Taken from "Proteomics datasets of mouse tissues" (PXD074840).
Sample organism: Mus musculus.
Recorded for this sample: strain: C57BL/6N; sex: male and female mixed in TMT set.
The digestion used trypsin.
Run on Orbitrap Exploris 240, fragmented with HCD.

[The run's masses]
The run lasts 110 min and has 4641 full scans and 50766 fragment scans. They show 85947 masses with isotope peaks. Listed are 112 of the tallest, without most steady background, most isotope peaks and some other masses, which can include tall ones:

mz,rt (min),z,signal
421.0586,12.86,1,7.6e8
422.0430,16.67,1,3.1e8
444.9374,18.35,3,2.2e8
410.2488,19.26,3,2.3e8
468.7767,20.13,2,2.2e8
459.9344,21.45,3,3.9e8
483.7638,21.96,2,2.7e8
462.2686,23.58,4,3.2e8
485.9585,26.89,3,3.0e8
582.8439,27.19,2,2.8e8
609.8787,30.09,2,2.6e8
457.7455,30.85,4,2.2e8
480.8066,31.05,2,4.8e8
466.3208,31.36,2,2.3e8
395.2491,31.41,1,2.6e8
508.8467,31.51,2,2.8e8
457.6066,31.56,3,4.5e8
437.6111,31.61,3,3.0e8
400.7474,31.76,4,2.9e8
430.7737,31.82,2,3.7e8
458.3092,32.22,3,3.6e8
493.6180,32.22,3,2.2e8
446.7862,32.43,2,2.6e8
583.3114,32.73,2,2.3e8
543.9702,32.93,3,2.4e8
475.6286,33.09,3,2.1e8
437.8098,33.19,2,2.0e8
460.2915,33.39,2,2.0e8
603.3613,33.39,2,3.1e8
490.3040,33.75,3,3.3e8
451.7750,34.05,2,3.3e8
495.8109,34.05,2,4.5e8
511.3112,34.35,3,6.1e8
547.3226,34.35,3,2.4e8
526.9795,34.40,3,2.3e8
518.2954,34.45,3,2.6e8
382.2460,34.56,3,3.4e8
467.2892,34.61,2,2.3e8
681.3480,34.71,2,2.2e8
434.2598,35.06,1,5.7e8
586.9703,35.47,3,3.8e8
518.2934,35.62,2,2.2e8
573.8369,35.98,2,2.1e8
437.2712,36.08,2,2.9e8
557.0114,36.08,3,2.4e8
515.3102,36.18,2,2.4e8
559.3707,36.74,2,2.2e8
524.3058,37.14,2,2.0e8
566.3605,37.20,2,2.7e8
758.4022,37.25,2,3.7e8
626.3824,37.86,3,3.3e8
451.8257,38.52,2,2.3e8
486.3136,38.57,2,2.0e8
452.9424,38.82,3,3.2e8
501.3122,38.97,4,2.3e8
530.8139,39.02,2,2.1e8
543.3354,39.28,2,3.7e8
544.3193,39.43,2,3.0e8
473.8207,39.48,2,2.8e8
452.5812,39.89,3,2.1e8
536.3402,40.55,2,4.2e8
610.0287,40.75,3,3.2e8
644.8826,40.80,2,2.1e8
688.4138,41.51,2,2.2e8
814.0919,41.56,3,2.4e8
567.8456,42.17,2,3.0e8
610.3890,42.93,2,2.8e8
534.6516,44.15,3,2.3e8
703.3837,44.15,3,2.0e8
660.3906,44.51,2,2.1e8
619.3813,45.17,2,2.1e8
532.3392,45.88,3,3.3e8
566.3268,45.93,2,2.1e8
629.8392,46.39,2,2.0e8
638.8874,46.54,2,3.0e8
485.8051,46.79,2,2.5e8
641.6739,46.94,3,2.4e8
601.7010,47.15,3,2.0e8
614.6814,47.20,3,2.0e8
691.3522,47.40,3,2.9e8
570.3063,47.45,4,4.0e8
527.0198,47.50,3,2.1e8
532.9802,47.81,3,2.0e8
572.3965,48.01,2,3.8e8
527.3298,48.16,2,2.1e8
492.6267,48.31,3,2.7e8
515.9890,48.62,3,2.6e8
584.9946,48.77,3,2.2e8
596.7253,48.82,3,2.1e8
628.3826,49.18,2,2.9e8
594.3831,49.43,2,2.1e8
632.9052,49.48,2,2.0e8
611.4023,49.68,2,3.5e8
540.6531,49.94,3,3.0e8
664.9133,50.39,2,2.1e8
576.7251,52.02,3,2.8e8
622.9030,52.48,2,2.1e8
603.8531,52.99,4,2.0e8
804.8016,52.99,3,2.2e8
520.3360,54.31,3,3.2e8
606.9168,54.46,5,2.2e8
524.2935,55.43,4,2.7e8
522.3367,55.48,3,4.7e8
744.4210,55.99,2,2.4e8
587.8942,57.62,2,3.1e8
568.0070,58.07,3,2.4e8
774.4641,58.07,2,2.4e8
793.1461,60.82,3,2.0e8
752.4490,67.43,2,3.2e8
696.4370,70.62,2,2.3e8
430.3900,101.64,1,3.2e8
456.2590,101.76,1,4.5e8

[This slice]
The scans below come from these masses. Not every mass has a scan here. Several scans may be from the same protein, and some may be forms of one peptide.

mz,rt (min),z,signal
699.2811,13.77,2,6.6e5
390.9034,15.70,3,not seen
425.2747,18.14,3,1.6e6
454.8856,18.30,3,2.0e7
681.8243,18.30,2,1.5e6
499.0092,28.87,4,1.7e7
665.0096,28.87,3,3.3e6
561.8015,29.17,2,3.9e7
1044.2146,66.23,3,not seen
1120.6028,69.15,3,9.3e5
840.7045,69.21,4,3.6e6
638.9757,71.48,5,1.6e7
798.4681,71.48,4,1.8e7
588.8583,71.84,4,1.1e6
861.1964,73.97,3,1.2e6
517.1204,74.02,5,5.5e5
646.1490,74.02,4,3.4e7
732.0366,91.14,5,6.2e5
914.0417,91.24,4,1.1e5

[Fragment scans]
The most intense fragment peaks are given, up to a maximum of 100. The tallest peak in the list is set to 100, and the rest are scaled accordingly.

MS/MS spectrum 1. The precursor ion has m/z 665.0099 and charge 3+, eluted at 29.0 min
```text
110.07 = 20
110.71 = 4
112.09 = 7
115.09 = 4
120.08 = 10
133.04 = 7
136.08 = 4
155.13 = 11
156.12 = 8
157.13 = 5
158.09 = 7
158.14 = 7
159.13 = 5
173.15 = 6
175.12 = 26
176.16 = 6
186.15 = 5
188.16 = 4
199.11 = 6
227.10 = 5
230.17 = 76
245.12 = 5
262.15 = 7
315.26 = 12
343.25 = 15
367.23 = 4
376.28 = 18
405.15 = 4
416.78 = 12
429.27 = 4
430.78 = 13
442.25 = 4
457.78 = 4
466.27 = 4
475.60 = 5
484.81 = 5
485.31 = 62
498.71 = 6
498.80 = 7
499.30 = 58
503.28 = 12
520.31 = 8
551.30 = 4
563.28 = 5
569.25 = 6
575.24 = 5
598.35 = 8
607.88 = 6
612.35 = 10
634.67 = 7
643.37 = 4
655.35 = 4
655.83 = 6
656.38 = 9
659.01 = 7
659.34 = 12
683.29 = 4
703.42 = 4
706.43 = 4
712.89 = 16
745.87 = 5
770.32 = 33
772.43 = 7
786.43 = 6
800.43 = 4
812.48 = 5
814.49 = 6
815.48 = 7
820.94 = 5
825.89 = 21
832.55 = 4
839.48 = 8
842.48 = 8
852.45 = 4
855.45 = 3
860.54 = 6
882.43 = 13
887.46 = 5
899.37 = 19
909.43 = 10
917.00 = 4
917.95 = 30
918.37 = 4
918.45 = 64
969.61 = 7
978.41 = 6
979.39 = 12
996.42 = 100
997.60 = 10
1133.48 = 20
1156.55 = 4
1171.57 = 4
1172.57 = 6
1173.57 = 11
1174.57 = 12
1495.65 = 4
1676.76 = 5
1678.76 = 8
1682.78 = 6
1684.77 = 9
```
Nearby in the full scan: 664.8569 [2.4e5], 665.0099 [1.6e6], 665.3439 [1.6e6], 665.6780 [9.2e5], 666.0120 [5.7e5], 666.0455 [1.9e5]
Match: [TMT6plex]-IC[Carbamidomethyl]K[TMT6plex]HPESNFC[Carbamidomethyl]SR (confident)
Peaks accounted for: 110.07 [immonium H] | 112.09 [immonium R-NH3] | 120.08 [immonium F] | 133.04 [immonium C(cam)] | 158.09 [y1-NH3] | 175.12 [y1] | 199.11 [int(PE-CO)] | 227.10 [int(PE)] | 230.17 [intact tag] | 245.12 [y2-NH3] | 262.15 [y2] | 315.26 [a1] | 343.25 [b1] | 405.15 [y3-NH3] | 430.78 [b3++] | 498.71 [y8++] | 499.30 [b4++] | 503.28 [b2] | 569.25 [y4] | 575.24 [int(PESNF)] | 612.35 [b6++] | 659.01 [precursor-H2O+++] | 659.34 [precursor-NH3+++] | 683.29 [y5] | 712.89 [b8++] | 745.87 [y10++] | 770.32 [y6] | 786.43 [b9++] | 825.89 [y11++] | 832.55 [a3] | 860.54 [b3] | 899.37 [y7] | 969.61 [a4] | 978.41 [y8-H2O] | 979.39 [y8-NH3] | 996.42 [y8] | 997.60 [b4] | 1133.48 [y9]

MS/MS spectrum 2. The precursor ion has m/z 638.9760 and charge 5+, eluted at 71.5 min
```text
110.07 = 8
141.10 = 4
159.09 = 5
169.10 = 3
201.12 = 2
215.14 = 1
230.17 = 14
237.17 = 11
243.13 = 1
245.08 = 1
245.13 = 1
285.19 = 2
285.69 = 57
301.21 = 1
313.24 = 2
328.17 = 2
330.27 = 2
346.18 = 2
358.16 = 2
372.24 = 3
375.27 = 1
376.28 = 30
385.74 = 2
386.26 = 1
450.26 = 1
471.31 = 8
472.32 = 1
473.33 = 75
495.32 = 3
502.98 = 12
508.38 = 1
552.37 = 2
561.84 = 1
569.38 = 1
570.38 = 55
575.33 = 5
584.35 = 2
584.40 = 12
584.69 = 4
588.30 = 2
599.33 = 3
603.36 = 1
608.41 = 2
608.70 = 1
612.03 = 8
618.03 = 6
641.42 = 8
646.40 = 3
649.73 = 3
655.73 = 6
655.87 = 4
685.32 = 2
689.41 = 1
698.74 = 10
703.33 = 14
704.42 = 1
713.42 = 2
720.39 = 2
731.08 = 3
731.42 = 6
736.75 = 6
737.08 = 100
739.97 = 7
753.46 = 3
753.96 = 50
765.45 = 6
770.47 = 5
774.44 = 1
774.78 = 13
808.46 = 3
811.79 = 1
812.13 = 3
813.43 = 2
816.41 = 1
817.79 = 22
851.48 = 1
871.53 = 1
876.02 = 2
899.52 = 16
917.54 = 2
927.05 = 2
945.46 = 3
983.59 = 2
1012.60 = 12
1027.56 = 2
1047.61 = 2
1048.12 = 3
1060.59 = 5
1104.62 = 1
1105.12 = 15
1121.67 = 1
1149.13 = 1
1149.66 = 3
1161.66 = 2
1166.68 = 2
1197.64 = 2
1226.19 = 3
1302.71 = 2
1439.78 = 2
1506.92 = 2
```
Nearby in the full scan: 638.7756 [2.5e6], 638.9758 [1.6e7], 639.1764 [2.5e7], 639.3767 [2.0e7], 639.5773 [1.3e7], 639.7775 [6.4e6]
Match: [TMT6plex]-AAVLWELHK[TMT6plex]PFTIEDIEVAPPK[TMT6plex] (confident)
Peaks accounted for: 110.07 [immonium H] | 141.10 [int(AP-CO)] | 159.09 [immonium W] | 169.10 [int(AP)] | 215.14 [int(TI)] | 230.17 [intact tag] | 237.17 [y2++] | 243.13 [int(EL)] | 245.08 [int(ED)] | 245.13 [int(PF)] | 285.69 [y3++] | 301.21 [b1] | 328.17 [int(PFT-H2O)] | 346.18 [int(PFT)] | 358.16 [int(IED)] | 372.24 [b2] | 376.28 [y1] | 471.31 [b3] | 473.33 [y2] | 495.32 [int(HK[TMT6plex])] | 502.98 [b9+++] | 552.37 [y3-H2O] | 570.38 [y3] | 575.33 [b8++] | 584.35 [b11+++] | 584.40 [b4] | 584.69 [b11+++ 13C] | 588.30 [int(PFTIE)] | 608.41 [int(LHK[TMT6plex])] | 618.03 [b12+++] | 641.42 [y4] | 655.73 [b13+++] | 698.74 [b14+++] | 703.33 [int(PFTIED)] | 737.08 [b15+++] | 753.96 [b9++] | 770.47 [b5] | 774.78 [b16+++] | 817.79 [b17+++] | 871.53 [a6] | 876.02 [b11++] | 899.52 [b6] | 917.54 [b12-H2O++] | 1012.60 [b7] | 1047.61 [b14++] | 1048.12 [b14++ 13C] | 1105.12 [b15++] | 1121.67 [a8] | 1149.66 [b8] | 1161.66 [b16++] | 1226.19 [b17++] | 1506.92 [b9]

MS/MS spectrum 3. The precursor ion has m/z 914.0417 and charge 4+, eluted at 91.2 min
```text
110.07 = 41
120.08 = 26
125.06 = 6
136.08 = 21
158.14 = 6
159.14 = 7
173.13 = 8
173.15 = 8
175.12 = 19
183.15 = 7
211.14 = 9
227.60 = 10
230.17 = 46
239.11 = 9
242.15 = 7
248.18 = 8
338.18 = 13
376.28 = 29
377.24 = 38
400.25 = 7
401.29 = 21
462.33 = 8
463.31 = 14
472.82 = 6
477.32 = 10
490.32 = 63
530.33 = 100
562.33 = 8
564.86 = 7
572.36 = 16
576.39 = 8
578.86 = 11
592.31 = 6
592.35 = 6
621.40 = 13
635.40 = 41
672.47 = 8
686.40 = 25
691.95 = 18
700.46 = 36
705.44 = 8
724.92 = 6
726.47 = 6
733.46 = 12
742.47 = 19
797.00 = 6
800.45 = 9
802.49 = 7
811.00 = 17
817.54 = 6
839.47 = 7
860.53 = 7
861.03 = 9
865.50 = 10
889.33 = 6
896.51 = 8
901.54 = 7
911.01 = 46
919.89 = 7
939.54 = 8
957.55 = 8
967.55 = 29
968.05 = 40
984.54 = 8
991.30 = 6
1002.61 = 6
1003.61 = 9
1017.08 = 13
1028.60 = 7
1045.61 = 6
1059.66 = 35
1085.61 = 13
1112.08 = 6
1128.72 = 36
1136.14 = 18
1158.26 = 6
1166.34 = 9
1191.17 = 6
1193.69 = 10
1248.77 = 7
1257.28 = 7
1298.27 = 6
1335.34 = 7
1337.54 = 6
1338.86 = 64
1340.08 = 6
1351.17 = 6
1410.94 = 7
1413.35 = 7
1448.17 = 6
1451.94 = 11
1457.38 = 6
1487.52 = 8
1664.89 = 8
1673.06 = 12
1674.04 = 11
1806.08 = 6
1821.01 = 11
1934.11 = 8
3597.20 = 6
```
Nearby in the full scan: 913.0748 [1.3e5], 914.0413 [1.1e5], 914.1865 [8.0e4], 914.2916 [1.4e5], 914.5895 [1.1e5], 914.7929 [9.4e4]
Match: [TMT6plex]-K[TMT6plex]FPLDPLITHVLPFEK[TMT6plex]INEAFDLLR (fairly confident)
Peaks accounted for: 110.07 [immonium H] | 120.08 [immonium F] | 175.12 [y1] | 230.17 [intact tag] | 338.18 [int(THV)] | 401.29 [y3] | 472.82 [b4++] | 530.33 [b5++] | 562.33 [int(PLITH)] | 578.86 [b6++] | 635.40 [b7++] | 691.95 [b8++] | 733.46 [b9-H2O++] | 742.47 [b9++] | 811.00 [b10++] | 860.53 [b11++] | 861.03 [b11++ 13C] | 865.50 [y20+++] | 911.01 [y13++] | 967.55 [y14++] | 968.05 [y14++ 13C] | 1017.08 [y15++] | 1059.66 [b5] | 1085.61 [y16++] | 1136.14 [y17++] | 1821.01 [y13] | 1934.11 [y14]
Further peaks fit a co-eluting peptide: [TMT6plex]-FLPLPLTQLLSK[TMT6plex], 2+, precursor 914.59. Ions: 376.28 [y1] | 463.31 [y2] | 490.32 [b2] | 576.39 [y3] | 700.46 [b4] | 817.54 [y5] | 1128.72 [y8] | 1338.86 [y10] | 1451.94 [y11]

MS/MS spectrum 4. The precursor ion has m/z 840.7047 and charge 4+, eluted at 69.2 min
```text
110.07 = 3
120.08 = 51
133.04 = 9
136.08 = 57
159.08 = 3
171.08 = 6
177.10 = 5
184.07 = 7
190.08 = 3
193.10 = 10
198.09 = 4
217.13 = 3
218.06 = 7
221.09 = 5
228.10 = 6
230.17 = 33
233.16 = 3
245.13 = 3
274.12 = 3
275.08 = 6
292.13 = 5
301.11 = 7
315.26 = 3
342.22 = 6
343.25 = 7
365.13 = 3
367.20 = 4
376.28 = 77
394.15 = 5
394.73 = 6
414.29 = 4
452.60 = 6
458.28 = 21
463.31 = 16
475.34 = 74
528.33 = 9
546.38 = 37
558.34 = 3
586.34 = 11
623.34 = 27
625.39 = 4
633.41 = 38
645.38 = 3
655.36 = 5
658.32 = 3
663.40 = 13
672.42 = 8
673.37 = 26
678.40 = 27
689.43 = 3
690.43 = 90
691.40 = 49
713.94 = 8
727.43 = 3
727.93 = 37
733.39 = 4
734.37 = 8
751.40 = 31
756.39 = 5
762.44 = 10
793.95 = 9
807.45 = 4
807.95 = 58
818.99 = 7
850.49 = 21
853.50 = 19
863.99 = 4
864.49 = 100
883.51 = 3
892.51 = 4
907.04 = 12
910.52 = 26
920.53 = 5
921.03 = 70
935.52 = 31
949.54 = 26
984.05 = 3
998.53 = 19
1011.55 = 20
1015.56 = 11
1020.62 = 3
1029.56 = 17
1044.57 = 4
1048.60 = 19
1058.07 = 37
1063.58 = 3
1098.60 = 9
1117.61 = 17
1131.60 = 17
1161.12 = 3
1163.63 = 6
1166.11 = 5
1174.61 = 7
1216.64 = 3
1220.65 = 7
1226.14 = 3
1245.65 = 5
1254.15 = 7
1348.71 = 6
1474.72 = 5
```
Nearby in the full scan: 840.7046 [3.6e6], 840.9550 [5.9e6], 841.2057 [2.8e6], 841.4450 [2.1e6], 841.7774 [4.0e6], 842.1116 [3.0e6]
Match: [TMT6plex]-IDGASPLDK[TMT6plex]VC[Carbamidomethyl]LIGC[Carbamidomethyl]GFSTGYGSAVK[TMT6plex] (confident)
Peaks accounted for: 120.08 [immonium F] | 133.04 [immonium C(cam)] | 136.08 [immonium Y] | 159.08 [int(AS)] | 193.10 [int(GY-CO)] | 218.06 [int(GC[Carbamidomethyl])] | 221.09 [int(GY)] | 230.17 [intact tag] | 274.12 [int(C[Carbamidomethyl]L)] | 275.08 [int(GC[Carbamidomethyl]G)] | 292.13 [int(GFS)] | 315.26 [a1] | 343.25 [b1] | 365.13 [int(C[Carbamidomethyl]GF)] | 376.28 [y1] | 458.28 [b2] | 475.34 [y2] | 546.38 [y3] | 558.34 [a4] | 586.34 [b4] | 623.34 [y10++] | 633.41 [y4] | 645.38 [a5] | 655.36 [b5-H2O] | 672.42 [y5-H2O] | 673.37 [b5] | 678.40 [b9++] | 690.43 [y5] | 727.93 [b10++] | 807.95 [b11++] | 853.50 [y6] | 864.49 [b12++] | 883.51 [b7] | 892.51 [y7-H2O] | 910.52 [y7] | 921.03 [b13++] | 949.54 [b14++] | 998.53 [b8] | 1029.56 [b15++] | 1058.07 [b16++] | 1098.60 [y9] | 1131.60 [b17++] | 1166.11 [b18-H2O++] | 1216.64 [b19-H2O++] | 1254.15 [b20++]

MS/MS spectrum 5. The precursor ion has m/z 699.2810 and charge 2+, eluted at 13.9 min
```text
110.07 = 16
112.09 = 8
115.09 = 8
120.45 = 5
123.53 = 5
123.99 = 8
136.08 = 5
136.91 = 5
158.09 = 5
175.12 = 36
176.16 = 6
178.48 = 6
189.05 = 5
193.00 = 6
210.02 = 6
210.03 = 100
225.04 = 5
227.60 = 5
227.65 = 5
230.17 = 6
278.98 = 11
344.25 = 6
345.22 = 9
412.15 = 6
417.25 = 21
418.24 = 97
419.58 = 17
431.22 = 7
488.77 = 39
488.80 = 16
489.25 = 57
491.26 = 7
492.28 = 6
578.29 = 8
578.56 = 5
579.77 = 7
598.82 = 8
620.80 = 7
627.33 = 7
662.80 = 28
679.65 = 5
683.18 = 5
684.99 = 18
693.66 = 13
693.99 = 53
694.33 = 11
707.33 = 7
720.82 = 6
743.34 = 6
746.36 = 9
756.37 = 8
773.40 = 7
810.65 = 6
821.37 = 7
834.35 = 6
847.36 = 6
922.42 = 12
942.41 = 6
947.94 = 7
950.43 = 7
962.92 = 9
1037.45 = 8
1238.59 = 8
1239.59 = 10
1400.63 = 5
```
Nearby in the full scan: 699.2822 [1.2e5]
Match: unidentified

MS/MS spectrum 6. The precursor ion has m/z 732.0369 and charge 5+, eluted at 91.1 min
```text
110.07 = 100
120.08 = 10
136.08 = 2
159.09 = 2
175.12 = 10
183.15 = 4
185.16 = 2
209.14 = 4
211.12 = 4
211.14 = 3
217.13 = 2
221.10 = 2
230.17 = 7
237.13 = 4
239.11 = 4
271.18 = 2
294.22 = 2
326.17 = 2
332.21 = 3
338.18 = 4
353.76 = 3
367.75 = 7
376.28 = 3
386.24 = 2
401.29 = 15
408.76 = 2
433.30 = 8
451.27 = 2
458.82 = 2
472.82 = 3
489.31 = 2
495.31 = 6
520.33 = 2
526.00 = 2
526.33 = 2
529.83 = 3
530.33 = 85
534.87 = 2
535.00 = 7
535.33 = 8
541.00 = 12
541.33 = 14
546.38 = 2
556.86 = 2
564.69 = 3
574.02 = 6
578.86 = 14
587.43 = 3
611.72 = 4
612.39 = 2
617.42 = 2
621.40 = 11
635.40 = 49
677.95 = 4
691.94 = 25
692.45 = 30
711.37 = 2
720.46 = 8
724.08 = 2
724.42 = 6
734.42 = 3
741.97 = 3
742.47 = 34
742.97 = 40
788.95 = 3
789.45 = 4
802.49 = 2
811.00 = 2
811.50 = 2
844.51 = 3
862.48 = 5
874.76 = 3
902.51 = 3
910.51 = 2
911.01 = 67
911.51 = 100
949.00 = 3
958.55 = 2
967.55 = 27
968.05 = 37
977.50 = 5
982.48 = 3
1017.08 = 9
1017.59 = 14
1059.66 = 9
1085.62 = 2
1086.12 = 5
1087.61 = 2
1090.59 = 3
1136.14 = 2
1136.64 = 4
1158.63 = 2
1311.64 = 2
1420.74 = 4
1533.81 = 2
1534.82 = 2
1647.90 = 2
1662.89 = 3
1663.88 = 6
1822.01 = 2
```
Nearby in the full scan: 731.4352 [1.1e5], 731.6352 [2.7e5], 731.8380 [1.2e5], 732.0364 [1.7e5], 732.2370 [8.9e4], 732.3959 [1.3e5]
Match: [TMT6plex]-K[TMT6plex]FPLDPLITHVLPFEK[TMT6plex]INEAFDLLR with an M+3 precursor (confident)
Peaks accounted for: 110.07 [immonium H] | 120.08 [immonium F] | 175.12 [y1] | 183.15 [int(PL-CO)] | 209.14 [int(HV-CO)] | 211.12 [int(TH-CO)] | 211.14 [int(PL)] | 221.10 [int(TH-H2O)] | 230.17 [intact tag] | 237.13 [int(HV)] | 239.11 [int(TH)] | 271.18 [y2-NH3] | 294.22 [b1++] | 326.17 [int(PLD)] | 338.18 [int(THV)] | 367.75 [b2++] | 401.29 [y3] | 451.27 [int(ITHV)] | 472.82 [b4++] | 530.33 [b5++] | 541.00 [b10+++] | 541.33 [b10+++ 13C] | 574.02 [b11+++] | 578.86 [b6++] | 587.43 [b1] | 611.72 [b12+++] | 635.40 [b7++] | 691.94 [b8++] | 692.45 [b8++ 13C] | 724.08 [y16+++] | 724.42 [y10++] | 734.42 [y6] | 742.47 [b9++] | 742.97 [b9++ 13C] | 788.95 [y11++] | 789.45 [y11++ 13C] | 811.00 [b10++] | 811.50 [b10++ 13C] | 844.51 [int(PFEK[TMT6plex]I)] | 862.48 [y12++] | 911.01 [y13++] | 911.51 [y13++ 13C] | 958.55 [y14-H2O++] | 967.55 [y14++] | 968.05 [y14++ 13C] | 977.50 [y8] | 1017.08 [y15++] | 1017.59 [y15++ 13C] | 1059.66 [b5] | 1085.62 [y16++] | 1086.12 [y16++ 13C] | 1090.59 [y9] | 1136.14 [y17++] | 1136.64 [y17++ 13C]

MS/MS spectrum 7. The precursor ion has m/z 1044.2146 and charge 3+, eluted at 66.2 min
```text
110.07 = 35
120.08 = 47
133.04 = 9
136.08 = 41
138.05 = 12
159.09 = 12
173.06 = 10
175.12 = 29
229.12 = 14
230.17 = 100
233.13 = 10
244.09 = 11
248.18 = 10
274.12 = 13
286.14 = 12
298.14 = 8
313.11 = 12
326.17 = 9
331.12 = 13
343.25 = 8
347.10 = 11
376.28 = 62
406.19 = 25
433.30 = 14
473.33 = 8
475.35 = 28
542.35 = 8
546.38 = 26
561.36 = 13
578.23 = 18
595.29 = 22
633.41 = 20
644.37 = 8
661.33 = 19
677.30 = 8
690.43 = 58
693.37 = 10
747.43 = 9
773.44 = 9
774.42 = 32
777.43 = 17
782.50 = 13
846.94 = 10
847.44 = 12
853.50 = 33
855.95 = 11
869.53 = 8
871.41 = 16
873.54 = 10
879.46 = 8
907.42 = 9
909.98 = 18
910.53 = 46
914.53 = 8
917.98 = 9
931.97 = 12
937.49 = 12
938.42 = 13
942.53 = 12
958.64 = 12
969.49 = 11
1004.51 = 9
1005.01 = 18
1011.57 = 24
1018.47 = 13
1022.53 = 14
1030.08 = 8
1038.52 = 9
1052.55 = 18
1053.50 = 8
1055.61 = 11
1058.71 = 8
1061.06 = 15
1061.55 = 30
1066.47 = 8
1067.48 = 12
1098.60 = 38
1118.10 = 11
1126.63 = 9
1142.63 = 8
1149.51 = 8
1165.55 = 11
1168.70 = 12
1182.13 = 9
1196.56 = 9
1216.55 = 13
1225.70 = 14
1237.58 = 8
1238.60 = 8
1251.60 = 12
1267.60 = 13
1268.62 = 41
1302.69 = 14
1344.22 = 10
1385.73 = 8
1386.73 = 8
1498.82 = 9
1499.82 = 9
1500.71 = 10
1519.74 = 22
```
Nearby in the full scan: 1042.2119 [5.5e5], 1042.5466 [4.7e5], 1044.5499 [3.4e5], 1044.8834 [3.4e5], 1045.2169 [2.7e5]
Compared with scan 4, the neutral mass is about 229.17 Da lighter. Shared peaks include that scan's y1, y2, y3, y4, y5, y6, y7 and y9. Shifted by that mass, divided by the ion's charge: scan 4's b2 to 229.12, b11++ to 693.37.
Match: IDGASPLDK[TMT6plex]VC[Carbamidomethyl]LIGC[Carbamidomethyl]GFSTGYGSAVK[TMT6plex] (confident)
Peaks accounted for: 120.08 [immonium F] | 133.04 [immonium C(cam)] | 136.08 [immonium Y] | 229.12 [b2] | 230.17 [intact tag] | 244.09 [int(DGA)] | 286.14 [b3] | 326.17 [int(PLD)] | 331.12 [int(DGAS)] | 376.28 [y1] | 475.35 [y2] | 546.38 [y3] | 633.41 [y4] | 690.43 [y5] | 693.37 [b11++] | 782.50 [int(PLDK[TMT6plex]V)] | 853.50 [y6] | 910.53 [y7] | 942.53 [int(PLDK[TMT6plex]VC[Carbamidomethyl])] | 1011.57 [y8] | 1098.60 [y9] | 1126.63 [b9] | 1225.70 [b10] | 1302.69 [y11] | 1344.22 [y21++] | 1385.73 [b11] | 1386.73 [b11 13C] | 1498.82 [b12] | 1499.82 [b12 13C] | 1519.74 [y13]

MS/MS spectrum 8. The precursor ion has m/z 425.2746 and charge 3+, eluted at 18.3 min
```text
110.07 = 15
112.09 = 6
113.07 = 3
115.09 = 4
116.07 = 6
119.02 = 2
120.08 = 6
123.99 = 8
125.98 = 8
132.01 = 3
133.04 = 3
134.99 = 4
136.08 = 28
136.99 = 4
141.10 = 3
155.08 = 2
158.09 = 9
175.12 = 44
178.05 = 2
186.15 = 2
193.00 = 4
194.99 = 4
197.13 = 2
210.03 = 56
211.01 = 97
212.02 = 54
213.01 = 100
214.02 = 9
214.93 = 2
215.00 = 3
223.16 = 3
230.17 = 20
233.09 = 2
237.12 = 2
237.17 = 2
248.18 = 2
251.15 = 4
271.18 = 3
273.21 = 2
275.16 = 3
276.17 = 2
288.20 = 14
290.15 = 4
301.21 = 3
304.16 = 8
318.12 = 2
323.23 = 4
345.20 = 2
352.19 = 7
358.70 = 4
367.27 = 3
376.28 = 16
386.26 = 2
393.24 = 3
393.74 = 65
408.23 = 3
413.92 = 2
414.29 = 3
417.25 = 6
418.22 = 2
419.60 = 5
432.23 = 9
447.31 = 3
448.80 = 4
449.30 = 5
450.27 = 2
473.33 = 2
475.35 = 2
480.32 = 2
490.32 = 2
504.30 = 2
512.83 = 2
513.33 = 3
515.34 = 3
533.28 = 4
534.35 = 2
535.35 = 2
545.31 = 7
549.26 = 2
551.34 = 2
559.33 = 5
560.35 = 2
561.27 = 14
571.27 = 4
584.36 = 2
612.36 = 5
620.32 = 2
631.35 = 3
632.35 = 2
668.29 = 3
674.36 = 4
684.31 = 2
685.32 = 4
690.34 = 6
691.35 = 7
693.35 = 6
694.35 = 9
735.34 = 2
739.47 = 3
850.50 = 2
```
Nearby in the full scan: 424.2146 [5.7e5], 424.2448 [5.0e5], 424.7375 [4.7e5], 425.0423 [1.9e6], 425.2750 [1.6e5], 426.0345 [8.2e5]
Match: none found

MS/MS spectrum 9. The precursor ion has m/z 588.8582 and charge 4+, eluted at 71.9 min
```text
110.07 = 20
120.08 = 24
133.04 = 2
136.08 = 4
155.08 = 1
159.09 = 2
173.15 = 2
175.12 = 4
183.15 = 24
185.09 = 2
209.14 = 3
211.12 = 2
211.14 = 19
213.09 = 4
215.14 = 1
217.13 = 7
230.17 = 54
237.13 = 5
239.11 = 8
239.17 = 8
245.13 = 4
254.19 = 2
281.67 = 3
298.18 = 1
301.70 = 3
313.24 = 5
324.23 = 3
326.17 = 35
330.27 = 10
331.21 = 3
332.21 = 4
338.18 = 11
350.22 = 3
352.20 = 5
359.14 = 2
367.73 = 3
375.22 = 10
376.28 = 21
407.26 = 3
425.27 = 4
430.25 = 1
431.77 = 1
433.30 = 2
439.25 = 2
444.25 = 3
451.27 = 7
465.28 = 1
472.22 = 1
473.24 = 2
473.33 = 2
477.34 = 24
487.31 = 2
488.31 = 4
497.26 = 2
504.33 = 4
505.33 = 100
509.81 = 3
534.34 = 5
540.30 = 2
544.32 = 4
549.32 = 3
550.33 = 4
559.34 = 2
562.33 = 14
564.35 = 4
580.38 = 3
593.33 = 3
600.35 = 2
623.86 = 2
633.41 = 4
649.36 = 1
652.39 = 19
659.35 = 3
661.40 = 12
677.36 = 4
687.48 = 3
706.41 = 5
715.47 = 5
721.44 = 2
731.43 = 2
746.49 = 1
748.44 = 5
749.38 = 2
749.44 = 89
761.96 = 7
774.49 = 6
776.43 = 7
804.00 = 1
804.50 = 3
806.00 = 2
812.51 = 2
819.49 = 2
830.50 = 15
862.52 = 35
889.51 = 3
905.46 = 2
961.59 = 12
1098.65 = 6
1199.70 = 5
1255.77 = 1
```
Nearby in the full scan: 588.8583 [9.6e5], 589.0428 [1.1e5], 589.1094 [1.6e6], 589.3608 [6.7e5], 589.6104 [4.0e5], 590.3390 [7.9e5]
Match: K[TMT6plex]FPLDPLITHVLPFEK[TMT6plex] (confident)
Peaks accounted for: 110.07 [immonium H] | 120.08 [immonium F] | 183.15 [int(PL-CO)] | 185.09 [int(DP-CO)] | 209.14 [int(HV-CO)] | 211.12 [int(TH-CO)] | 211.14 [int(PL)] | 213.09 [int(DP)] | 215.14 [int(IT)] | 217.13 [int(FP-CO)] | 230.17 [intact tag] | 237.13 [int(HV)] | 239.11 [int(TH)] | 245.13 [int(FP)] | 301.70 [b3++] | 324.23 [int(PLI)] | 326.17 [int(PLD)] | 330.27 [a1] | 338.18 [int(THV)] | 350.22 [int(HVL)] | 352.20 [int(ITH)] | 375.22 [y4++] | 376.28 [y1] | 425.27 [int(PLIT)] | 431.77 [y5++] | 439.25 [int(LDPL)] | 451.27 [int(ITHV)] | 465.28 [int(LITH)] | 473.24 [int(FPLD)] | 477.34 [a2] | 487.31 [y2-H2O] | 488.31 [b2-NH3] | 505.33 [b2] | 562.33 [int(PLITH)] | 600.35 [y8++] | 652.39 [y3] | 661.40 [int(PLITHV)] | 687.48 [a4] | 715.47 [b4] | 731.43 [y4-H2O] | 749.44 [y4] | 761.96 [y11++] | 830.50 [b5] | 862.52 [y5] | 961.59 [y6] | 1098.65 [y7] | 1199.70 [y8]

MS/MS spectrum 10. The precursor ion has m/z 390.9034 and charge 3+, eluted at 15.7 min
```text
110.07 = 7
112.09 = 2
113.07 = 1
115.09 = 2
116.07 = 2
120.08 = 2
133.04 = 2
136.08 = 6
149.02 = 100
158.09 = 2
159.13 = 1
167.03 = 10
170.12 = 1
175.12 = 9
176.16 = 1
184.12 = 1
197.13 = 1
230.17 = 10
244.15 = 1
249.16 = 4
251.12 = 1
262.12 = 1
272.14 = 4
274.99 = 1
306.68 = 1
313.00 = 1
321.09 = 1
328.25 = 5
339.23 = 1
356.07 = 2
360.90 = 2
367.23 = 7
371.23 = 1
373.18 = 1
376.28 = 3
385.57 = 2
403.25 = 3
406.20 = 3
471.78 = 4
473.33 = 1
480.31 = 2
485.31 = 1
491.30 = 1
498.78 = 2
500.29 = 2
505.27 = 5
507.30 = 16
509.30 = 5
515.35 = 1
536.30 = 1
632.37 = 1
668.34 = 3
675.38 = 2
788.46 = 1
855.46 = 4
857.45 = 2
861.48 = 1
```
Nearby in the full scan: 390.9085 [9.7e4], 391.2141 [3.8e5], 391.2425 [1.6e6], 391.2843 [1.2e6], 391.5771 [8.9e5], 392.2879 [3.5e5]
Match: unidentified

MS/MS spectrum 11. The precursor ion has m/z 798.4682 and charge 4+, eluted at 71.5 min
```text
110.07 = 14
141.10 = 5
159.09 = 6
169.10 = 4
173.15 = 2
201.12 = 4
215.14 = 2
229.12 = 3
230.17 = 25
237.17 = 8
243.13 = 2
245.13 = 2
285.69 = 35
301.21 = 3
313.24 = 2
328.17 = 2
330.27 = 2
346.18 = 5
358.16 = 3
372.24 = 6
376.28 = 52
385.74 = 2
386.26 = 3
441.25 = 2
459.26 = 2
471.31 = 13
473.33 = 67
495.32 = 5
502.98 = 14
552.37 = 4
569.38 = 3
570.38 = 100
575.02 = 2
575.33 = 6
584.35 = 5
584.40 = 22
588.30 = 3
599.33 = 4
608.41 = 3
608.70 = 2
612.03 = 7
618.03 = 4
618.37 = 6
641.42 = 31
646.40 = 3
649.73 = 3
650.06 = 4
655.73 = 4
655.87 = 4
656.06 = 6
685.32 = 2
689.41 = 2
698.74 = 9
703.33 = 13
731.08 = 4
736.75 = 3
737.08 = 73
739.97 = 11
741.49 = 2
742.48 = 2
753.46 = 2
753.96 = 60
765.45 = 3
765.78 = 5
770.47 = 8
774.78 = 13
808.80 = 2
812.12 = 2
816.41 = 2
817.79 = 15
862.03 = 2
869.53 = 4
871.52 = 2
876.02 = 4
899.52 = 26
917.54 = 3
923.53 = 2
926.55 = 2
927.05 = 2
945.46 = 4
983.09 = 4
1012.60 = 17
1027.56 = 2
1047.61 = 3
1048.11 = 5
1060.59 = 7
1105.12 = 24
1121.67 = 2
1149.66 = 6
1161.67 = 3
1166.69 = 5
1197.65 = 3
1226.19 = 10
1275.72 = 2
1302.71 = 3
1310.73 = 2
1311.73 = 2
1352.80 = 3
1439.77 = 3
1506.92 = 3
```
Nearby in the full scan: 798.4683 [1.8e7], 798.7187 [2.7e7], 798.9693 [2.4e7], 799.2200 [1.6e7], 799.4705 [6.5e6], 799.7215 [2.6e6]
The same neutral mass as scan 2, in a different charge state and at about the same time. The peaks in common include that scan's b17++, b17+++, y1, y2, y2++, y3, y3++ and y4.
Match: [TMT6plex]-AAVLWELHK[TMT6plex]PFTIEDIEVAPPK[TMT6plex] (confident)
Peaks accounted for: 110.07 [immonium H] | 141.10 [int(AP-CO)] | 159.09 [immonium W] | 169.10 [int(AP)] | 201.12 [int(DI-CO)] | 215.14 [int(TI)] | 229.12 [int(DI)] | 230.17 [intact tag] | 237.17 [y2++] | 243.13 [int(EL)] | 245.13 [int(PF)] | 285.69 [y3++] | 301.21 [b1] | 328.17 [int(PFT-H2O)] | 346.18 [int(PFT)] | 358.16 [int(IED)] | 372.24 [b2] | 376.28 [y1] | 459.26 [int(PFTI)] | 471.31 [b3] | 473.33 [y2] | 495.32 [int(HK[TMT6plex])] | 502.98 [b9+++] | 552.37 [y3-H2O] | 570.38 [y3] | 575.33 [b8++] | 584.35 [b11+++] | 584.40 [b4] | 588.30 [int(PFTIE)] | 608.41 [int(LHK[TMT6plex])] | 618.03 [b12+++] | 618.37 [b12+++ 13C] | 641.42 [y4] | 655.73 [b13+++] | 656.06 [b13+++ 13C] | 698.74 [b14+++] | 703.33 [int(PFTIED)] | 737.08 [b15+++] | 742.48 [a5] | 753.96 [b9++] | 770.47 [b5] | 774.78 [b16+++] | 817.79 [b17+++] | 869.53 [y6] | 871.52 [a6] | 876.02 [b11++] | 899.52 [b6] | 917.54 [b12-H2O++] | 926.55 [b12++] | 927.05 [b12++ 13C] | 983.09 [b13++] | 1012.60 [b7] | 1047.61 [b14++] | 1048.11 [b14++ 13C] | 1105.12 [b15++] | 1121.67 [a8] | 1149.66 [b8] | 1161.67 [b16++] | 1226.19 [b17++] | 1275.72 [b18++] | 1506.92 [b9]

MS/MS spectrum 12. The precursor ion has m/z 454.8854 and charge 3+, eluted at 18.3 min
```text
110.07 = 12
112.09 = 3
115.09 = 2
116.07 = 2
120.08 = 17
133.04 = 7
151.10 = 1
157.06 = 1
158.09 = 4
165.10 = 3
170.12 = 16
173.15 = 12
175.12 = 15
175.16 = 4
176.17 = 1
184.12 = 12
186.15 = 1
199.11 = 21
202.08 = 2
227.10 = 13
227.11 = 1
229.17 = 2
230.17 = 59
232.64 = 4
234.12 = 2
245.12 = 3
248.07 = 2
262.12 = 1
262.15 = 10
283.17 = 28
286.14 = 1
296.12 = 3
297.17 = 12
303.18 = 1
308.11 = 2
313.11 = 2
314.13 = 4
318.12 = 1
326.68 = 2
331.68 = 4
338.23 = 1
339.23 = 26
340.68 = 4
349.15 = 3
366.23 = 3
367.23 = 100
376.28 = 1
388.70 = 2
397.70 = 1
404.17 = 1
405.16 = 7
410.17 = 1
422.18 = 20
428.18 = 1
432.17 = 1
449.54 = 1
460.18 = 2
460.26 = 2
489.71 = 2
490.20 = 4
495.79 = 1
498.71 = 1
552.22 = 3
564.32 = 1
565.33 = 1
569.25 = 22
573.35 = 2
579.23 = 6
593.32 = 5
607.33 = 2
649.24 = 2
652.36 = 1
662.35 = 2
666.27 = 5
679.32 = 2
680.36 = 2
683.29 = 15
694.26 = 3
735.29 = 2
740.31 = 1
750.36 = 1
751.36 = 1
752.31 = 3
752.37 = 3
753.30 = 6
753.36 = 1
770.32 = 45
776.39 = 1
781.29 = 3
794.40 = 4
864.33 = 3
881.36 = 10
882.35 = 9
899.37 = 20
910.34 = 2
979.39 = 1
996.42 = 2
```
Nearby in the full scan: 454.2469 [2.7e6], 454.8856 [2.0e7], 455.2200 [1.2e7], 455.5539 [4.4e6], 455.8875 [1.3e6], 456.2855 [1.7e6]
Compared with scan 1, this peptide measures about 630.37 Da lighter. The peaks in common include that scan's y1, y2, y4, y5, y6, y7, y8 and y8++. Moved by the same mass, divided by the ion's charge: scan 1's b4 to 367.23 (b1 here), b4++ to 184.12 (b1++ here), b6++ to 297.17 (b3++ here), b8++ to 397.70 (b5++ here).
Match: [TMT6plex]-HPESNFC[Carbamidomethyl]SR (confident)
Peaks accounted for: 110.07 [immonium H] | 112.09 [immonium R-NH3] | 120.08 [immonium F] | 133.04 [immonium C(cam)] | 158.09 [y1-NH3] | 175.12 [y1] | 184.12 [b1++] | 199.11 [int(PE-CO)] | 202.08 [int(SN)] | 227.10 [int(PE)] | 230.17 [intact tag] | 232.64 [b2++] | 234.12 [int(NF-CO)] | 245.12 [y2-NH3] | 248.07 [int(C[Carbamidomethyl]S)] | 262.12 [int(NF)] | 262.15 [y2] | 296.12 [int(PES-H2O)] | 297.17 [b3++] | 308.11 [int(FC[Carbamidomethyl])] | 314.13 [int(PES)] | 331.68 [b4-H2O++] | 339.23 [a1] | 340.68 [b4++] | 349.15 [int(SNF)] | 367.23 [b1] | 388.70 [b5-H2O++] | 397.70 [b5++] | 404.17 [y3-H2O] | 405.16 [y3-NH3] | 422.18 [y3] | 428.18 [int(PESN)] | 489.71 [y8-H2O++] | 490.20 [y8-NH3++] | 498.71 [y8++] | 552.22 [y4-NH3] | 565.33 [a3] | 569.25 [y4] | 593.32 [b3] | 652.36 [a4] | 662.35 [b4-H2O] | 666.27 [y5-NH3] | 680.36 [b4] | 683.29 [y5] | 752.31 [y6-H2O] | 753.30 [y6-NH3] | 770.32 [y6] | 776.39 [b5-H2O] | 794.40 [b5] | 881.36 [y7-H2O] | 882.35 [y7-NH3] | 899.37 [y7] | 979.39 [y8-NH3] | 996.42 [y8]

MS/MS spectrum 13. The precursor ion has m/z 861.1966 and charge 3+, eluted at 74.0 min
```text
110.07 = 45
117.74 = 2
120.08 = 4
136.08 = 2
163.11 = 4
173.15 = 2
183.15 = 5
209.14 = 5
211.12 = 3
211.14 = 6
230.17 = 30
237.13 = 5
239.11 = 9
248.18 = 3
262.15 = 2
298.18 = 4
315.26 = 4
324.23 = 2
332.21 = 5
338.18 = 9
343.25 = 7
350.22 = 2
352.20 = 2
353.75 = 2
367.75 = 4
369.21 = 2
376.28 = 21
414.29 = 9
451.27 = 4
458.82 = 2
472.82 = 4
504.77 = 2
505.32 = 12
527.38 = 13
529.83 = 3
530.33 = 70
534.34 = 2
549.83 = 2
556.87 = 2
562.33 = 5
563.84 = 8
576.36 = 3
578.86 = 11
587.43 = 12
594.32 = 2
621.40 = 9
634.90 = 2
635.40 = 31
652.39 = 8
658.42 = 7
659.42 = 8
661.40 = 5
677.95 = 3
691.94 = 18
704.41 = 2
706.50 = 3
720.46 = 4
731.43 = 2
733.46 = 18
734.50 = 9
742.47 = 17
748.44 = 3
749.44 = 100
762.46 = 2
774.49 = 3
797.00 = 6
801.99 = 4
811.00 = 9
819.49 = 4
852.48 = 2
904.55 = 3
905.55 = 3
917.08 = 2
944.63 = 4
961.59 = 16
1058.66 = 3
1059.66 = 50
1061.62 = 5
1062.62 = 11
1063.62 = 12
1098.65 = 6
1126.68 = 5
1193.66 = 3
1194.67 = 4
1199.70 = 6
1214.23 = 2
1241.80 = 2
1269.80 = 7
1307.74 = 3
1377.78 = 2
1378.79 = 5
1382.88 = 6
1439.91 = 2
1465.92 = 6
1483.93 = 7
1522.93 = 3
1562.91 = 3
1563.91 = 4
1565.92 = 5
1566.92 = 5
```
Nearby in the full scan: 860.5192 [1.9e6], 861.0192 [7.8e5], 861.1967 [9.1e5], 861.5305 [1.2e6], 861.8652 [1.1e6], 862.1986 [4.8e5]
Against scan 9, the neutral mass is about 229.16 Da heavier. Shared peaks include scan 9's y1, y3, y4, y6, y7 and y8. Shifted by that mass: that scan's b2 to 734.50, b4 to 944.63, b5 to 1059.66.
Match: [TMT6plex]-K[TMT6plex]FPLDPLITHVLPFEK[TMT6plex] (confident)
Peaks accounted for: 110.07 [immonium H] | 120.08 [immonium F] | 183.15 [int(PL-CO)] | 209.14 [int(HV-CO)] | 211.12 [int(TH-CO)] | 211.14 [int(PL)] | 230.17 [intact tag] | 237.13 [int(HV)] | 239.11 [int(TH)] | 324.23 [int(PLI)] | 338.18 [int(THV)] | 350.22 [int(HVL)] | 352.20 [int(ITH)] | 367.75 [b2++] | 376.28 [y1] | 451.27 [int(ITHV)] | 472.82 [b4++] | 505.32 [y2] | 530.33 [b5++] | 549.83 [y7++] | 562.33 [int(PLITH)] | 578.86 [b6++] | 587.43 [b1] | 635.40 [b7++] | 652.39 [y3] | 661.40 [int(PLITHV)] | 691.94 [b8++] | 706.50 [a2] | 731.43 [y4-H2O] | 733.46 [b9-H2O++] | 734.50 [b2] | 742.47 [b9++] | 749.44 [y4] | 801.99 [b10-H2O++] | 811.00 [b10++] | 917.08 [b12++] | 944.63 [b4] | 961.59 [y6] | 1059.66 [b5] | 1098.65 [y7] | 1199.70 [y8] | 1241.80 [a7] | 1269.80 [b7] | 1382.88 [b8] | 1465.92 [b9-H2O] | 1483.93 [b9] | 1522.93 [y11]
Further peaks fit a co-eluting peptide: [TMT6plex]-IALMPLFQAEK[TMT6plex], 2+, precursor 860.02. Ions: 414.29 [b2] | 527.38 [b3] | 576.36 [y3] | 658.42 [b4] | 704.41 [y4] | 1061.62 [y7]

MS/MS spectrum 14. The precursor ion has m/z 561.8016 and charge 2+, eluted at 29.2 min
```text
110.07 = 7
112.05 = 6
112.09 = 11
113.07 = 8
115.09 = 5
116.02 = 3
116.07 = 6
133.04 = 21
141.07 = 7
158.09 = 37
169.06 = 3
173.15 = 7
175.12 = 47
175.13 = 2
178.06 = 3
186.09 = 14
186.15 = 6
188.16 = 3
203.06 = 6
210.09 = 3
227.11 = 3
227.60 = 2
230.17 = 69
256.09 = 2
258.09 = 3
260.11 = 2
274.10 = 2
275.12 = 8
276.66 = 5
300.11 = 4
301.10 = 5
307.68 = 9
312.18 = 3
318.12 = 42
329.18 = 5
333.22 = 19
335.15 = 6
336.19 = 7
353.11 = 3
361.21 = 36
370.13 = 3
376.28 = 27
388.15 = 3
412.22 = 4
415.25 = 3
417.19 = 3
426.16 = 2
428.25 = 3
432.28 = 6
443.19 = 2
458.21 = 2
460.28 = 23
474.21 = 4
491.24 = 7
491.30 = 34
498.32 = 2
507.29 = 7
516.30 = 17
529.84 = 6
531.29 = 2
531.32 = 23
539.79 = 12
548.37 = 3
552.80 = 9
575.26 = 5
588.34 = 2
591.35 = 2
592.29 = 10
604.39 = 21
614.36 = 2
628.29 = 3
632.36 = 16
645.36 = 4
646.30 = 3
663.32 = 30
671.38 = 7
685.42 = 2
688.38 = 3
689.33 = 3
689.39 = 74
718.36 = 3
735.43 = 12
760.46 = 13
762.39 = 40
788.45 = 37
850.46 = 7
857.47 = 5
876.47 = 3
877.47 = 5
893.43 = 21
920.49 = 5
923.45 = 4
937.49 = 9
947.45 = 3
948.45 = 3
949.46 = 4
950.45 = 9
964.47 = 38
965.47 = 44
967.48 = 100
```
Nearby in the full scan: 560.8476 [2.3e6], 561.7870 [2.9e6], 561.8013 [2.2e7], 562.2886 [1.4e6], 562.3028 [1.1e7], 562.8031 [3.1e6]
Match: [TMT6plex]-MVATGVC[Carbamidomethyl]R (confident)
Peaks accounted for: 112.09 [immonium R-NH3] | 133.04 [immonium C(cam)] | 158.09 [y1-NH3] | 175.12 [y1] | 230.17 [intact tag] | 260.11 [int(VC[Carbamidomethyl])] | 318.12 [y2-NH3] | 329.18 [int(VATG)] | 333.22 [a1] | 335.15 [y2] | 361.21 [b1] | 417.19 [y3-NH3] | 432.28 [a2] | 460.28 [b2] | 474.21 [y4-NH3] | 491.24 [y4] | 531.32 [b3] | 552.80 [precursor-H2O++] | 575.26 [y5-NH3] | 592.29 [y5] | 614.36 [b4-H2O] | 632.36 [b4] | 646.30 [y6-NH3] | 663.32 [y6] | 671.38 [b5-H2O] | 689.39 [b5] | 760.46 [a6] | 762.39 [y7] | 788.45 [b6]

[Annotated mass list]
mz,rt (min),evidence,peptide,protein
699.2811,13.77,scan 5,unknown,-
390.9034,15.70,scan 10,unknown,-
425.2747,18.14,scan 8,unknown,-
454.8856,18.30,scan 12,[TMT6plex]-HPESNFC[Carbamidomethyl]SR,Adh1
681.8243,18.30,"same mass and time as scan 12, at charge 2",[TMT6plex]-HPESNFC[Carbamidomethyl]SR,Adh1
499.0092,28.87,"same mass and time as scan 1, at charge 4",[TMT6plex]-IC[Carbamidomethyl]K[TMT6plex]HPESNFC[Carbamidomethyl]SR,Adh1
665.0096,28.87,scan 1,[TMT6plex]-IC[Carbamidomethyl]K[TMT6plex]HPESNFC[Carbamidomethyl]SR,Adh1
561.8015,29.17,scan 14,[TMT6plex]-MVATGVC[Carbamidomethyl]R,Adh1
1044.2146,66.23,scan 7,IDGASPLDK[TMT6plex]VC[Carbamidomethyl]LIGC[Carbamidomethyl]GFSTGYGSAVK[TMT6plex],Adh1
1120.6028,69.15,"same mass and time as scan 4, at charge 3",[TMT6plex]-IDGASPLDK[TMT6plex]VC[Carbamidomethyl]LIGC[Carbamidomethyl]GFSTGYGSAVK[TMT6plex],Adh1
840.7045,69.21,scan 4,[TMT6plex]-IDGASPLDK[TMT6plex]VC[Carbamidomethyl]LIGC[Carbamidomethyl]GFSTGYGSAVK[TMT6plex],Adh1
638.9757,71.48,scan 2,[TMT6plex]-AAVLWELHK[TMT6plex]PFTIEDIEVAPPK[TMT6plex],Adh1
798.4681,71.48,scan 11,[TMT6plex]-AAVLWELHK[TMT6plex]PFTIEDIEVAPPK[TMT6plex],Adh1
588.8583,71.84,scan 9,K[TMT6plex]FPLDPLITHVLPFEK[TMT6plex],Adh1
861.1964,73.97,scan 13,[TMT6plex]-K[TMT6plex]FPLDPLITHVLPFEK[TMT6plex],Adh1
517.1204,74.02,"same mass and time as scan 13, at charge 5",[TMT6plex]-K[TMT6plex]FPLDPLITHVLPFEK[TMT6plex],Adh1
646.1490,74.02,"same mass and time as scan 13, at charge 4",[TMT6plex]-K[TMT6plex]FPLDPLITHVLPFEK[TMT6plex],Adh1
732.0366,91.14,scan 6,[TMT6plex]-K[TMT6plex]FPLDPLITHVLPFEK[TMT6plex]INEAFDLLR with an M+3 precursor,Adh1
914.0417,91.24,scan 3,[TMT6plex]-K[TMT6plex]FPLDPLITHVLPFEK[TMT6plex]INEAFDLLR,Adh1

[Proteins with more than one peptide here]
- Scans 1, 2, 3, 4, 6, 7, 9, 11, 12, 13 and 14: 7 peptides of Alcohol dehydrogenase 1 (Adh1, P00329). These scans cover residues 12-33, 41-48, 103-114, 161-186 and 340-364 of its 375 residues.